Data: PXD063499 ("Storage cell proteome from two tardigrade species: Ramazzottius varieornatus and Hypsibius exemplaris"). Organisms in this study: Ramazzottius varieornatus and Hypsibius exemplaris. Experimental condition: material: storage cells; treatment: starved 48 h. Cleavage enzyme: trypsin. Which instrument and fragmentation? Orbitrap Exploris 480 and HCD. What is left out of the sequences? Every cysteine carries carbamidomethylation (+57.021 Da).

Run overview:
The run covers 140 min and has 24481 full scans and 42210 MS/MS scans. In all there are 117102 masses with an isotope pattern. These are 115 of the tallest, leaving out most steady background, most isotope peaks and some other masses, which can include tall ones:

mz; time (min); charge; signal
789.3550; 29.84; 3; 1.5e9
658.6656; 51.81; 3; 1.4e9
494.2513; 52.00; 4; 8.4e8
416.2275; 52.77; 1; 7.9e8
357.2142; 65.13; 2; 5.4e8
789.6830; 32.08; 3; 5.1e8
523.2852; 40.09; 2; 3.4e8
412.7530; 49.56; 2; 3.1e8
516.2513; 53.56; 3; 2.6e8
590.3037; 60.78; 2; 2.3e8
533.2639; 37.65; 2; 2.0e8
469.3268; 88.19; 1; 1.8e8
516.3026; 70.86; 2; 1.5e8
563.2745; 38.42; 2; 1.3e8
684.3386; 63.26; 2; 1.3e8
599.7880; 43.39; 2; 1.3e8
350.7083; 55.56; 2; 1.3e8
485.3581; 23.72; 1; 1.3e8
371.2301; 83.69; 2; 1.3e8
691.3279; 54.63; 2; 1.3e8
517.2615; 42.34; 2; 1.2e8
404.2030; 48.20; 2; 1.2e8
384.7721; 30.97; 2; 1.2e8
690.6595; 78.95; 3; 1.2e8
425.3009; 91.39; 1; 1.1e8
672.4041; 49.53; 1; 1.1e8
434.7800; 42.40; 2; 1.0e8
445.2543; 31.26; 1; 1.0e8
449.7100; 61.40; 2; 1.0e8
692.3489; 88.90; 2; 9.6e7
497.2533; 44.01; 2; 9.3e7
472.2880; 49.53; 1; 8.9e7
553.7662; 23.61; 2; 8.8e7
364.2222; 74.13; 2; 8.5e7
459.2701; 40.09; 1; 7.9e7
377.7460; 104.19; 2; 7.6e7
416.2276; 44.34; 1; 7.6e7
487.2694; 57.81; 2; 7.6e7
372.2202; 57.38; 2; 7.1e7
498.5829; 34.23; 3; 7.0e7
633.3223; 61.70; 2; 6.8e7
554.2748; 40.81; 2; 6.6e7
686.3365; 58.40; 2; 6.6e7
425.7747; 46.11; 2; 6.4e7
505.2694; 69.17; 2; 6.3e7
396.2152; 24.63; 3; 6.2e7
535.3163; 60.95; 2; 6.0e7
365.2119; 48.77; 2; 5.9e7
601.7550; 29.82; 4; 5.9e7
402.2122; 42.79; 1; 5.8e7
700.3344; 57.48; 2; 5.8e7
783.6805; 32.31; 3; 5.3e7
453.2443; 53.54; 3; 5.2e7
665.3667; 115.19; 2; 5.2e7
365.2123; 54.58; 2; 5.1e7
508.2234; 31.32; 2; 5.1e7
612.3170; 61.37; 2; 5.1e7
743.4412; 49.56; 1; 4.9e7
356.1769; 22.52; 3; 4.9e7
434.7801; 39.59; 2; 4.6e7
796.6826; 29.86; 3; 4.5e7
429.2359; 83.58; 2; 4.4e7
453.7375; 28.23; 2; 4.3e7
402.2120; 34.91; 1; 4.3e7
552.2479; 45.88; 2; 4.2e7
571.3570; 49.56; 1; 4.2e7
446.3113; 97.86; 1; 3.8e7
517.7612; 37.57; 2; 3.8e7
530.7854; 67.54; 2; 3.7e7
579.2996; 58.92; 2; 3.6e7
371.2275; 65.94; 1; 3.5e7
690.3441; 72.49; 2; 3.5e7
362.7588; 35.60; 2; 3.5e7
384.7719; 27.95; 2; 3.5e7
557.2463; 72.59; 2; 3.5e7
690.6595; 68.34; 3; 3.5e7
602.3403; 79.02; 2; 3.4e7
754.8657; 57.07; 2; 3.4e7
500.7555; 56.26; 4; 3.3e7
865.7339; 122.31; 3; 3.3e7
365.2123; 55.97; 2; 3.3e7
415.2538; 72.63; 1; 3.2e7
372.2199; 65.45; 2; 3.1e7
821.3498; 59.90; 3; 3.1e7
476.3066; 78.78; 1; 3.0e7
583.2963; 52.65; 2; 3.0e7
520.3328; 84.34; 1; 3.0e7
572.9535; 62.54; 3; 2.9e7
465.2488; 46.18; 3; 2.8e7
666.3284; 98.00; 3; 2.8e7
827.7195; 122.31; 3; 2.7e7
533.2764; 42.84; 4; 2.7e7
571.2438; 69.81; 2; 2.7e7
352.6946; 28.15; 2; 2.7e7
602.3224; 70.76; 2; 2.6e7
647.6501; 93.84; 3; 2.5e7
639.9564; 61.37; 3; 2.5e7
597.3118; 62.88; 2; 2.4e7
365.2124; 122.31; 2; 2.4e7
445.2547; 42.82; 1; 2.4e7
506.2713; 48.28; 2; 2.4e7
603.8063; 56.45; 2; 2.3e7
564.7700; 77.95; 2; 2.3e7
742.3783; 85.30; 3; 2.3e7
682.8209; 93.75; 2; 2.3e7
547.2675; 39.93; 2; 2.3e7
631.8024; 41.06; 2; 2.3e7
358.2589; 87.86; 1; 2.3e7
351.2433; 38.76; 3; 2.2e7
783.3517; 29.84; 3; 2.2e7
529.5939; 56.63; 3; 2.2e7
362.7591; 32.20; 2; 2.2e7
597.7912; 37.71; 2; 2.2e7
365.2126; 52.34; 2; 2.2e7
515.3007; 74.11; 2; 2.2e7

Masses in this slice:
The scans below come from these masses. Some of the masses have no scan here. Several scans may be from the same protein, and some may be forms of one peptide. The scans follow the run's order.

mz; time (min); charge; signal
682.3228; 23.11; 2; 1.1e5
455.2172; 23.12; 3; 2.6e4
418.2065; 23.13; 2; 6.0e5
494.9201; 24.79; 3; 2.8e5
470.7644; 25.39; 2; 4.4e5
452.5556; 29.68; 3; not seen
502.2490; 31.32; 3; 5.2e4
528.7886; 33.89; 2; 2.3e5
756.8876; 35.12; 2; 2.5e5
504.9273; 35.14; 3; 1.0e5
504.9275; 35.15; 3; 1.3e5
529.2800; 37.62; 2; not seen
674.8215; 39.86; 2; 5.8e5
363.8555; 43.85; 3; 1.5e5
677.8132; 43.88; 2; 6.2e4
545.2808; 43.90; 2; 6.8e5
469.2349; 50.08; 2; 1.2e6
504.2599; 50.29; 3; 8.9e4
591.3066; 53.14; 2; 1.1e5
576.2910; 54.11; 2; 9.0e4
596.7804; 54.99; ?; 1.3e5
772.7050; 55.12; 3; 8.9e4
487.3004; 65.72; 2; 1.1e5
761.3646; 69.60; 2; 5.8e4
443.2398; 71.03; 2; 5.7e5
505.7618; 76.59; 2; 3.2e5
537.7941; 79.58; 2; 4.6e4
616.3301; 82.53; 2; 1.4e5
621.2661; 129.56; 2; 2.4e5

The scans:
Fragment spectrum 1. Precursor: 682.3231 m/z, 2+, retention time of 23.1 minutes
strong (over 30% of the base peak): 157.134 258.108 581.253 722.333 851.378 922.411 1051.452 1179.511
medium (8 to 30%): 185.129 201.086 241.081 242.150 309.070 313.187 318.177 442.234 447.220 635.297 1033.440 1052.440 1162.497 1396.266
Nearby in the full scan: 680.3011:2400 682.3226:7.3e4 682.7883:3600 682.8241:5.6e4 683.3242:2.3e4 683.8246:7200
Ions assigned: a2 (157.134); y9 (922.411); y7 (722.333); y10 (1051.452); y11-H2O(2+) (581.253); y8 (851.378); int QE (258.108); y11 (1179.511); b3 (313.187); b2 (185.129); y11-NH3 (1162.497); y6 (635.297); y10-H2O (1033.440); int EA (201.086); int IQ (242.150); y3 (318.177); b4 (442.234); y4 (447.220)
Proposed peptide: AIQEAESSTEGNK, probability 99%

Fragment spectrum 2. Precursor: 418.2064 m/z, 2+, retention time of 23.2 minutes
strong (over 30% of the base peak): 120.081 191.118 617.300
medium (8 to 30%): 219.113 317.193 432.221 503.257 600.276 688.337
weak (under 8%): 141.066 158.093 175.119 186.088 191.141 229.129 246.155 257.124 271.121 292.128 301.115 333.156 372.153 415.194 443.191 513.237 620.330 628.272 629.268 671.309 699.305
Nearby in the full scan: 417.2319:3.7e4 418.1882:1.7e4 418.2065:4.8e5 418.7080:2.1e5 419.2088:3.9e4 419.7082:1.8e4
Ions assigned: Imm-F (120.081); y6 (617.300); a2 (191.118); y7 (688.337); y3 (317.193); b2 (219.113); y5 (503.257); y4 (432.221); y6-NH3 (600.276); y7-NH3 (671.309); y1 (175.119); int AN (186.088); y1-NH3 (158.093); b3 (333.156); y2 (246.155); y4-NH3 (415.194); int ANAD (372.153); y2-NH3 (229.129); int NAD (301.115); int ANA (257.124)
Proposed peptide: FANADAAR, probability 99%

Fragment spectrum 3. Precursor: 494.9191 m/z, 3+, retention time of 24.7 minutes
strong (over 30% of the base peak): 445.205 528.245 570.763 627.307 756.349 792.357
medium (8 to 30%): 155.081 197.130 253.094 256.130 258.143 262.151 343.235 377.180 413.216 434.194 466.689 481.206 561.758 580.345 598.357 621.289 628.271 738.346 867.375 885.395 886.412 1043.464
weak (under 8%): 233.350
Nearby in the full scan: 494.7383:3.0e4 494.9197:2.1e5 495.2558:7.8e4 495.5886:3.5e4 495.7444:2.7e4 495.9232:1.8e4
Ions assigned: y10(2+) (570.763); y6 (756.349); y5 (627.307); y4 (528.245); y3 (413.216); b3 (343.235); b6-H2O (580.345); y7-H2O (867.375); b6 (598.357); y9 (1043.464); y6-H2O (738.346); int EVDH (481.206); y11(2+) (621.289); y2-H2O (258.143); int PG (155.081); int TPG (256.130); y7 (885.395); y10-H2O(2+) (561.758); y7-H2O(2+) (434.194); int DH (253.094)
Proposed peptide: KLTPGTEEVDHEK, probability 99%

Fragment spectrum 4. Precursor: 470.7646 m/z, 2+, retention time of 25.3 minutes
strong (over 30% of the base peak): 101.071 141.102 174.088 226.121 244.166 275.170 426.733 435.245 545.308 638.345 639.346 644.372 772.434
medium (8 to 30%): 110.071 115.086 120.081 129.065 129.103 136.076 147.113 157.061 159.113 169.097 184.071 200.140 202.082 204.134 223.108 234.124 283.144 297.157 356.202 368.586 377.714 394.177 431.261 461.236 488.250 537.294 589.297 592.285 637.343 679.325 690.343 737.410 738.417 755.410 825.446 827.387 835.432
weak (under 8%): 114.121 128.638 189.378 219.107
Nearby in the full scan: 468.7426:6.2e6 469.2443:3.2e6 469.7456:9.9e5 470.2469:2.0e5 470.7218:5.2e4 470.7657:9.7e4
Ions assigned: y9(2+) (435.245); y7 (644.372); Imm-Q (101.071); y3 (275.170); a2 (141.102); y6 (545.308); y9-NH3(2+) (426.733); y8 (772.434); y1 (147.113); y8-NH3 (755.410); y1-H2O (129.103); y2 (204.134); b2 (169.097); y5 (431.261); b3 (297.157)
Proposed peptide: APQVNGVAGK, probability 99%

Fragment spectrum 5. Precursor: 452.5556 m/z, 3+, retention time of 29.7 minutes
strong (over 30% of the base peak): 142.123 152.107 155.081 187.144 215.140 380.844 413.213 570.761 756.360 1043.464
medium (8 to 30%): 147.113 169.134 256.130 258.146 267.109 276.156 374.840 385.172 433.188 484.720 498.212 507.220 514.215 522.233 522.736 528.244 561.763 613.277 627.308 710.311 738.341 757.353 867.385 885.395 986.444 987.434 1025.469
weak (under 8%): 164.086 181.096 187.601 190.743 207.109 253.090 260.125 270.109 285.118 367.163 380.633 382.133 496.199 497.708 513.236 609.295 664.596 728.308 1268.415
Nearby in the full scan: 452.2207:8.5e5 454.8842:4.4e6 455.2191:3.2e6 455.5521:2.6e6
Ions assigned: a2 (187.144); y9 (1043.464); y10(2+) (570.761); b2 (215.140); y10(3+) (380.844); y3 (413.213); int PG (155.081); y6 (756.360); y4 (528.244); y10-H2O(2+) (561.763); int PGTE (385.172); y7 (885.395); y5 (627.308); y1 (147.113); y2 (276.156); y8 (986.444); y9(2+) isotope (522.736); y9-H2O (1025.469); int PGTEE (514.215); y2-H2O (258.146); y9(2+) (522.233); int TPG (256.130); y6-H2O (738.341); y7-H2O (867.385); y8-H2O(2+) (484.720); int HE (267.109); int DHE (382.133); y9-H2O(2+) (513.236); y5-H2O (609.295); y3(2+) (207.109)
Proposed peptide: LTPGTEEVDHEK isolated at M+1, probability 99%

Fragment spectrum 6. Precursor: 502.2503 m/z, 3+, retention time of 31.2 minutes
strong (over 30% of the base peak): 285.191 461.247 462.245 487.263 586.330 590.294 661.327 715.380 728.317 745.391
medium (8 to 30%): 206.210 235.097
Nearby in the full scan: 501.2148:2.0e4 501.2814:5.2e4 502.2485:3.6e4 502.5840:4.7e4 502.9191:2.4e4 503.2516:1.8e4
Ions assigned: b7 (715.380); b5 (487.263); b6 (586.330); y5 (590.294); y4 (461.247); y6 (661.327)
Proposed peptide: RTASAVEEAETANR, probability 90%

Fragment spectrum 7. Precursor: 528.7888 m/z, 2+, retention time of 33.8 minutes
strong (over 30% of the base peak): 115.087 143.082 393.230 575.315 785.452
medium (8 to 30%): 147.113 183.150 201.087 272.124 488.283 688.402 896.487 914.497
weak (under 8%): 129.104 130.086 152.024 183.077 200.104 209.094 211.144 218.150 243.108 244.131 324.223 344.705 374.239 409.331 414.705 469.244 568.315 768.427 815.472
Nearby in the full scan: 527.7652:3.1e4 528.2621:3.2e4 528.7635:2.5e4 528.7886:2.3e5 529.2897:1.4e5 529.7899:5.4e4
Ions assigned: y8 (785.452); y8(2+) (393.230); b2 (143.082); a2 (115.087); y6 (575.315); y7 (688.402); int PL-CO (183.150); y5 (488.283); b3 (272.124); y9 (914.497); int AE (201.087); y1 (147.113); y9-H2O (896.487); y4 (374.239); y2 (218.150); int PL (211.144); int AE-H2O (183.077); int PLSNG (469.244); y7(2+) (344.705); y8-NH3 (768.427); y1-NH3 (130.086); y1-H2O (129.104); a3 (244.131)
Proposed peptide: AAEPLSNGVAK, probability 99%

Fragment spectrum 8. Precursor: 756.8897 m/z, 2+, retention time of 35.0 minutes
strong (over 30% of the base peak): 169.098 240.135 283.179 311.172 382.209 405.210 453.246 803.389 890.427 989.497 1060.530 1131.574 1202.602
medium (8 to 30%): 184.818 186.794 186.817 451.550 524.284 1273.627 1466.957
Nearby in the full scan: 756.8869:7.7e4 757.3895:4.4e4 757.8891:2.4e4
Ions assigned: y12 (1131.574); y9 (890.427); b3 (240.135); y11 (1060.530); y10 (989.497); b4 (311.172); b5 (382.209); y8 (803.389); b6 (453.246); y13 (1202.602); y4 (405.210); b2 (169.098); a4 (283.179); b7 (524.284)
Proposed peptide: PAAAAAAVSPTAESGNK, probability 99%

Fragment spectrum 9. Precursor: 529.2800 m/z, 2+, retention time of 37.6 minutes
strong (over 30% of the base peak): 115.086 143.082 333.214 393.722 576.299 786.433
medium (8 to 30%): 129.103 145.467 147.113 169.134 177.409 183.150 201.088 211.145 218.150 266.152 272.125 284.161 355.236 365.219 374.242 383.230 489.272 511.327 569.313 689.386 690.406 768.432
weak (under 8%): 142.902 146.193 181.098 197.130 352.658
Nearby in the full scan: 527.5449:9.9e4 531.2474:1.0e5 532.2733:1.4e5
Against scan 7, the neutral mass is about 0.98 Da heavier. Shared peaks include that scan's b2, b3, y1, y2 and y4. Moved by the same mass, divided by the ion's charge: that scan's y5 to 489.272, y6 to 576.299, y7 to 689.386, y8 to 786.433, y8(2+) to 393.722.
Ions assigned: y8 (786.433); y8(2+) (393.722); b2 (143.082); y6 (576.299); a2 (115.086); y7 (689.386); y5 (489.272); y4 (374.242); b3 (272.125); y1 (147.113); int PL-CO (183.150); y1-H2O (129.103); y2 (218.150); int PL (211.145); int AE (201.088); y8-H2O (768.432)
Proposed peptide: AAEPLSN[Deamidated]GVAK, probability 98%

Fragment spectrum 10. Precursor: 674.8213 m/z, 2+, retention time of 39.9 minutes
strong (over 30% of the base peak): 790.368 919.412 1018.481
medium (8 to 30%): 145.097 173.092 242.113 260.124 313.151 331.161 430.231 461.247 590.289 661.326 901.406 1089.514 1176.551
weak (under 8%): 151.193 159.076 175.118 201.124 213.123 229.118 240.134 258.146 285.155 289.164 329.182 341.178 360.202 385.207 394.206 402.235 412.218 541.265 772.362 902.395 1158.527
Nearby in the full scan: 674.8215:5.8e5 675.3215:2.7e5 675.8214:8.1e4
Against scan 6, this peptide measures about 156.10 Da lighter. Recurring here: scan 6's y4, y5 and y6. Moved by the same mass: scan 6's b5 to 331.161 (b4 here), b6 to 430.231 (b5 here).
Ions assigned: y8 (919.412); y9 (1018.481); y7 (790.368); y11 (1176.551); b4-H2O (313.151); b2 (173.092); y6 (661.326); a2 (145.097); y10 (1089.514); y5 (590.289); y4 (461.247); b3-H2O (242.113); b4 (331.161); b3 (260.124); y8-H2O (901.406); b5 (430.231); b5-H2O (412.218); a5 (402.235); int SAV (258.146); int VE (229.118); int AS (159.076); y3 (360.202); y1 (175.118); y8-NH3 (902.395); y2 (289.164); y7-H2O (772.362); int VE-CO (201.124); y11-H2O (1158.527); int SAV-H2O (240.134); int ASAV (329.182); b6-H2O (541.265)
Proposed peptide: TASAVEEAETANR, probability 99%

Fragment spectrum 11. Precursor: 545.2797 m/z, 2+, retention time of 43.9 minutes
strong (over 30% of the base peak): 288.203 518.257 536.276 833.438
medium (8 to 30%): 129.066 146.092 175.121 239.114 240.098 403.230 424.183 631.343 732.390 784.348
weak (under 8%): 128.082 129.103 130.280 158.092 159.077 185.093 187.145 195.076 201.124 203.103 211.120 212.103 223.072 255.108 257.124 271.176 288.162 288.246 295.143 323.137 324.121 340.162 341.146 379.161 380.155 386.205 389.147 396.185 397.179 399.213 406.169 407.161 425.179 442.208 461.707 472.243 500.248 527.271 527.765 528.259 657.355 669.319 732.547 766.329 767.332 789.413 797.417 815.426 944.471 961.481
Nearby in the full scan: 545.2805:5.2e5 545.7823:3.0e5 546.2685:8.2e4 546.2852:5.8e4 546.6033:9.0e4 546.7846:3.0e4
Ions assigned: y2 (288.203); y7 (833.438); precursor-H2O(2+) (536.276); y4 (518.257); y6 (732.390); y5 (631.343); b7-H2O (784.348); b2-NH3 (240.098); b2-H2O (239.114); y3 (403.230); y1 (175.121); b2 (257.124); b3-NH3 (341.146); y8-NH3 (944.471); b6-H2O (669.319); int TT-H2O (185.093); b3-H2O (340.162); y7-H2O (815.426); y4-H2O (500.248); int TT (203.103); y2-NH3 (271.176); y8-H2O(2+) (472.243); y1-NH3 (158.092); y3-NH3 (386.205)
Proposed peptide: QQTTIDDIR, probability 99%

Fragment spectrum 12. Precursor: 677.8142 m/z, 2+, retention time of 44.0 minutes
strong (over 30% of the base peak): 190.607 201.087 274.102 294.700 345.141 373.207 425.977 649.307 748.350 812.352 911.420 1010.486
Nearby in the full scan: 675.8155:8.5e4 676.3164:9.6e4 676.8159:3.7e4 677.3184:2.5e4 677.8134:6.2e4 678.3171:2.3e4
Ions assigned: y7 (911.420); y6 (812.352); b4 (345.141); y8 (1010.486); y3 (373.207); int EA (201.087); b3 (274.102); y6-CH4SO (748.350)
Proposed peptide: SGEAVVYM[Oxidation]EPEK, probability 90%

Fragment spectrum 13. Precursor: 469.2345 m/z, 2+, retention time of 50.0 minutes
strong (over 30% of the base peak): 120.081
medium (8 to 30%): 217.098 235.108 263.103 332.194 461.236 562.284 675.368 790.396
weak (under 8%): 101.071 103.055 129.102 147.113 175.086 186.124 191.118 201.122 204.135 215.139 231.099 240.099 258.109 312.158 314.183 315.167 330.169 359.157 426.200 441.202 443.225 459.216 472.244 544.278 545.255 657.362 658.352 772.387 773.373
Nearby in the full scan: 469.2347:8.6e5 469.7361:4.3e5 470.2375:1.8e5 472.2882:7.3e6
Ions assigned: Imm-F (120.081); y6 (675.368); y7 (790.396); y5 (562.284); a2 (235.108); b2 (263.103); y3 (332.194); y4 (461.236); y3-NH3 (315.167); y2 (204.135); y4-H2O (443.225); y3-H2O (314.183); y7-H2O (772.387); y1-H2O (129.102); y7-NH3 (773.373); int TEQ (359.157); y6-H2O (657.362); y1 (147.113); Imm-Q (101.071); int EQ (258.109); int TE (231.099); int DLT (330.169); y2-H2O (186.124); int DLT-H2O (312.158); int LT (215.139); y5-NH3 (545.255); int LTEQ (472.244); int EQ-H2O (240.099); y5-H2O (544.278)
Proposed peptide: FDLTEQGK, probability 99%

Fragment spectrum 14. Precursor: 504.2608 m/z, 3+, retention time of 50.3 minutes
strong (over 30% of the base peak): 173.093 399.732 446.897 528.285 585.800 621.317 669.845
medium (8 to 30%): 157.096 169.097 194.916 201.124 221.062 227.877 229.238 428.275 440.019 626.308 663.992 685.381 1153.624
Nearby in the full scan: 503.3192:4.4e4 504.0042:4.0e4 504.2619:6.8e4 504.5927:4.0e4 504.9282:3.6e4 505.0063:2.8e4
Ions assigned: y11(2+) (585.800); y12(2+) (621.317); y13(2+) (669.845); y13(3+) (446.897); y10(2+) (528.285); y7(2+) (399.732); b2 (173.093); int PA (169.097); y3 (428.275); y6 (685.381)
Proposed peptide: ATPADAADLAADRPR, probability 99%

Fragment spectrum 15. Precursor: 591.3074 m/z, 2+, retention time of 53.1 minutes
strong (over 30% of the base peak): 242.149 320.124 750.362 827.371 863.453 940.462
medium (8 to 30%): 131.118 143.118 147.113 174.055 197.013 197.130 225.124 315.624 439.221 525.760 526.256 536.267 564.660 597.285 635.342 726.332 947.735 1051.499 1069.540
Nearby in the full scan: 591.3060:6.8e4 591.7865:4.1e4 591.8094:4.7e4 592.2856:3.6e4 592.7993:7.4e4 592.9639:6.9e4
Ions assigned: y8 (940.462); b2 (242.149); y7 (827.371); y9-NH3 (1051.499); y4 (526.256); y3 (439.221); b2-NH3 (225.124); y5 (597.285); y6 (726.332); y1 (147.113); y9-H2O(2+) (525.760)
Proposed peptide: IQLTEASYEK, probability 99%

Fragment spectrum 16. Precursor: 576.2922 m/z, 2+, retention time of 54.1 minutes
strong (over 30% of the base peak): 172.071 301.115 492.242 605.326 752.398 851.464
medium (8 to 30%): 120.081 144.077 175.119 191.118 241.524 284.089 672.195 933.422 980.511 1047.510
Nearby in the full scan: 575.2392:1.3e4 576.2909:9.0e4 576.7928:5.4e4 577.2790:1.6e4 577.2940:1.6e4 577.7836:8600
Ions assigned: y6 (752.398); b3 (301.115); y7 (851.464); b2 (172.071); y5 (605.326); y4 (492.242); Imm-F (120.081); y8 (980.511); a2 (144.077); y1 (175.119); b3-NH3 (284.089)
Proposed peptide: NGEVFISTER, probability 90%

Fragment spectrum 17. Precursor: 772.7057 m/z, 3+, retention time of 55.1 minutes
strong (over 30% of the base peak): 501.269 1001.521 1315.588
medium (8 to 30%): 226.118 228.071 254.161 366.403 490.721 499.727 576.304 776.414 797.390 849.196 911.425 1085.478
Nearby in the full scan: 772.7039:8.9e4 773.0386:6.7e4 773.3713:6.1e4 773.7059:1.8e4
Ions assigned: y10 (1001.521); y10(2+) (501.269); b12 (1315.588); y8 (776.414); b10 (1085.478); b7 (797.390); y6 (576.304); int PQ (226.118); b8 (911.425); b9(2+) (499.727); b9-H2O(2+) (490.721); b2 (254.161)
Proposed peptide: RPDIEADNSSTEPQSLAASAEK, probability 90%

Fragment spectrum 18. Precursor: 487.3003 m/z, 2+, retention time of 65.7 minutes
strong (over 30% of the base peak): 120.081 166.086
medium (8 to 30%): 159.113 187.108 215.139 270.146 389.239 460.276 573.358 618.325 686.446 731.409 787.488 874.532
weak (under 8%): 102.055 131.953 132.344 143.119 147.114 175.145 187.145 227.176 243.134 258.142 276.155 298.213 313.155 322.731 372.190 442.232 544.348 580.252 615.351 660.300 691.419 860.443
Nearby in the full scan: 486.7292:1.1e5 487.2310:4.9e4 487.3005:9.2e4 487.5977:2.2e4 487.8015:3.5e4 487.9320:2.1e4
Ions assigned: y5 (573.358); a2 (159.113); y8 (874.532); y7 (787.488); y6 (686.446); y4 (460.276); y3 (389.239); b2 (187.108); b3-H2O (270.146); Imm-E (102.055); y2 (276.155); int LLA (298.213); y1 (147.114); y2-H2O (258.142)
Proposed peptide: VSTLLAIEK, probability 99%

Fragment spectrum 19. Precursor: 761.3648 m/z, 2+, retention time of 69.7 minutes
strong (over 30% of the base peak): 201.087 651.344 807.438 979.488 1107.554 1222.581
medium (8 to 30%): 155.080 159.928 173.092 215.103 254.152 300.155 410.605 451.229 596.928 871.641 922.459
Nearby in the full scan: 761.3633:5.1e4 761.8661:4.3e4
Ions assigned: y9 (979.488); y11 (1222.581); y7 (807.438); b2 (201.087); y5 (651.344); y10 (1107.554); y3 (451.229); y8 (922.459); a2 (173.092); b3 (300.155); int VD (215.103)
Proposed peptide: EAVDQGDGVTVFER, probability 99%

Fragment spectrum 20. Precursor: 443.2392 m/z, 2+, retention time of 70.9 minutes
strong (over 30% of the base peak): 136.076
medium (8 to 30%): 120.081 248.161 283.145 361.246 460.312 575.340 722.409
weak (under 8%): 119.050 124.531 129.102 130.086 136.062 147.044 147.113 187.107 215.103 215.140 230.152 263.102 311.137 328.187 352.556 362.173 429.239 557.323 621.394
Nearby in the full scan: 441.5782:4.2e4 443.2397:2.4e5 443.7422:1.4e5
Ions assigned: Imm-Y (136.076); y5 (575.340); a2 (283.145); y6 (722.409); y2 (248.161); Imm-F (120.081); y3 (361.246); y4 (460.312); int FDV (362.173); y1-H2O (129.102); y1 (147.113); int DV (215.103); y1-NH3 (130.086); int DVL (328.187); int DV-CO (187.107); int FD (263.102); y2-H2O (230.152); b2 (311.137); int LT (215.140)
Proposed peptide: YFDVLTK, probability 99%

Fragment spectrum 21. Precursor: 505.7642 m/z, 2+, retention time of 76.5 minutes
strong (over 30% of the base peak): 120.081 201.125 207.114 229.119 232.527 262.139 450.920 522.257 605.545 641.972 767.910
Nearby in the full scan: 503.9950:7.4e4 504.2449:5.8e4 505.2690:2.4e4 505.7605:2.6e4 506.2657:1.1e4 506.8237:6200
Ions assigned: y4 (522.257); a2 (201.125); b2 (229.119); Imm-F (120.081); y2 (262.139)
Proposed peptide: VELFPYDK, probability 50%; or another sequence or form, probability 50%

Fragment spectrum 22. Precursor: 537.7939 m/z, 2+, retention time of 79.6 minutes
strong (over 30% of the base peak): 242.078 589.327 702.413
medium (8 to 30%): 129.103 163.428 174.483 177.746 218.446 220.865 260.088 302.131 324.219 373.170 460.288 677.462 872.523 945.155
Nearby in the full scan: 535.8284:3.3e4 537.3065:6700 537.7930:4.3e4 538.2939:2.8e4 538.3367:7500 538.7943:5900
Ions assigned: y6 (702.413); b3-H2O (242.078); y5 (589.327); y8 (872.523); b3 (260.088); y4 (460.288); b4 (373.170)
Proposed peptide: DSGILEATLR, probability 99%

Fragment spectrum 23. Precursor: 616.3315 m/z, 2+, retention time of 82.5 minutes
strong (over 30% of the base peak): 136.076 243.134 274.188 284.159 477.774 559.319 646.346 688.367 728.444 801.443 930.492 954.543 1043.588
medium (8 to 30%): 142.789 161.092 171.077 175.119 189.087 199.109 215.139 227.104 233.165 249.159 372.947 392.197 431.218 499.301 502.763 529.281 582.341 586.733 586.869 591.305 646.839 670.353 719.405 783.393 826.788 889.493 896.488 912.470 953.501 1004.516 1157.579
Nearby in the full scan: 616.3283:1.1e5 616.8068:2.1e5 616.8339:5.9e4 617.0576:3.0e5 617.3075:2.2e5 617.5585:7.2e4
Ions assigned: y5 (559.319); y8 (930.492); y7 (801.443); b3-H2O (284.159); y6 (688.367); y2 (274.188); int LE (243.134); y9 (1043.588); y1 (175.119); b2 (189.087); int TL (215.139); b2-H2O (171.077); a2 (161.092); b4 (431.218); y6-H2O (670.353); y8-H2O (912.470)
Proposed peptide: STLELEGLDVR, probability 99%

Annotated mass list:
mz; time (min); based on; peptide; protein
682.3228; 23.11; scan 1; AIQEAESSTEGNK; 2-oxoisovalerate dehydrogenase subunit alpha (A0A1W0X2Y6)
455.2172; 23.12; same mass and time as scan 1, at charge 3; AIQEAESSTEGNK; 2-oxoisovalerate dehydrogenase subunit alpha (A0A1W0X2Y6)
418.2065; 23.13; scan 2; FANADAAR; RRM domain-containing protein (A0A1W0WV47)
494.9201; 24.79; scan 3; KLTPGTEEVDHEK; RRM domain-containing protein (A0A1W0WV47)
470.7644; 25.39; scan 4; APQVNGVAGK; RRM domain-containing protein (A0A1W0WV47)
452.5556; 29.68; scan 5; LTPGTEEVDHEK isolated at M+1; RRM domain-containing protein (A0A1W0WV47)
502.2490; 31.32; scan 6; RTASAVEEAETANR; RRM domain-containing protein (A0A1W0WV47)
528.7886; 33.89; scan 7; AAEPLSNGVAK; RRM domain-containing protein (A0A1W0WV47)
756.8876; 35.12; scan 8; PAAAAAAVSPTAESGNK; RRM domain-containing protein (A0A1W0WV47)
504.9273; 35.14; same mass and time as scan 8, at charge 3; PAAAAAAVSPTAESGNK; RRM domain-containing protein (A0A1W0WV47)
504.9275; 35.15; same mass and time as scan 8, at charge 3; PAAAAAAVSPTAESGNK; RRM domain-containing protein (A0A1W0WV47)
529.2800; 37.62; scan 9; AAEPLSN[Deamidated]GVAK; RRM domain-containing protein (A0A1W0WV47)
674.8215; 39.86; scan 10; TASAVEEAETANR; RRM domain-containing protein (A0A1W0WV47)
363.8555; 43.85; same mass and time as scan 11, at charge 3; QQTTIDDIR; RRM domain-containing protein (A0A1W0WV47)
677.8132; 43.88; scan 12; SGEAVVYM[Oxidation]EPEK; leucine--tRNA ligase (A0A1W0XCM0)
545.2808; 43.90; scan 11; QQTTIDDIR; RRM domain-containing protein (A0A1W0WV47)
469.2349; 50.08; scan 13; FDLTEQGK; RRM domain-containing protein (A0A1W0WV47)
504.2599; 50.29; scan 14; ATPADAADLAADRPR; 2-oxoisovalerate dehydrogenase subunit alpha (A0A1W0X2Y6)
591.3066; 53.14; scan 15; IQLTEASYEK; leucine--tRNA ligase (A0A1W0XCM0)
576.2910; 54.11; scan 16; NGEVFISTER; leucine--tRNA ligase (A0A1W0XCM0)
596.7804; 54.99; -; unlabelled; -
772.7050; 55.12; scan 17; RPDIEADNSSTEPQSLAASAEK; RRM domain-containing protein (A0A1W0WV47)
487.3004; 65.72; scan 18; VSTLLAIEK; leucine--tRNA ligase (A0A1W0XCM0)
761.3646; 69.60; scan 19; EAVDQGDGVTVFER; Cytochrome b561 (A0A1W0WKV1)
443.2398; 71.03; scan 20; YFDVLTK; RRM domain-containing protein (A0A1W0WV47)
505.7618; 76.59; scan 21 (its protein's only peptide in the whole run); VELFPYDK (uncertain); Xaa-Pro aminopeptidase 1 (A0A1W0WYA6), if the peptide is right (rests on one peptide)
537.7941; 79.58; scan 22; DSGILEATLR; leucine--tRNA ligase (A0A1W0XCM0)
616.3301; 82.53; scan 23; STLELEGLDVR; leucine--tRNA ligase (A0A1W0XCM0)
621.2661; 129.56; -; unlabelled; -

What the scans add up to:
- Scans 1 and 14: 2 peptides of 2-oxoisovalerate dehydrogenase subunit alpha (BV898_04386, A0A1W0X2Y6). These scans cover residues 60-87 of its 485 residues.
- Scans 2, 3, 4, 5, 6, 7, 8, 9, 10, 11, 13, 17 and 20: 12 peptides of RRM domain-containing protein (BV898_06904, A0A1W0WV47). These scans cover residues 94-115, 120-127, 163-172, 205-215, 256-272, 276-289, 348-354, 378-390, 398-406 and 436-443 of its 651 residues.
- Scans 12, 15, 16, 18, 22 and 23: 6 peptides of leucine--tRNA ligase (BV898_00932, A0A1W0XCM0). These scans cover residues 16-24, 330-339, 517-528, 663-672, 822-831 and 1044-1054 of its 1082 residues.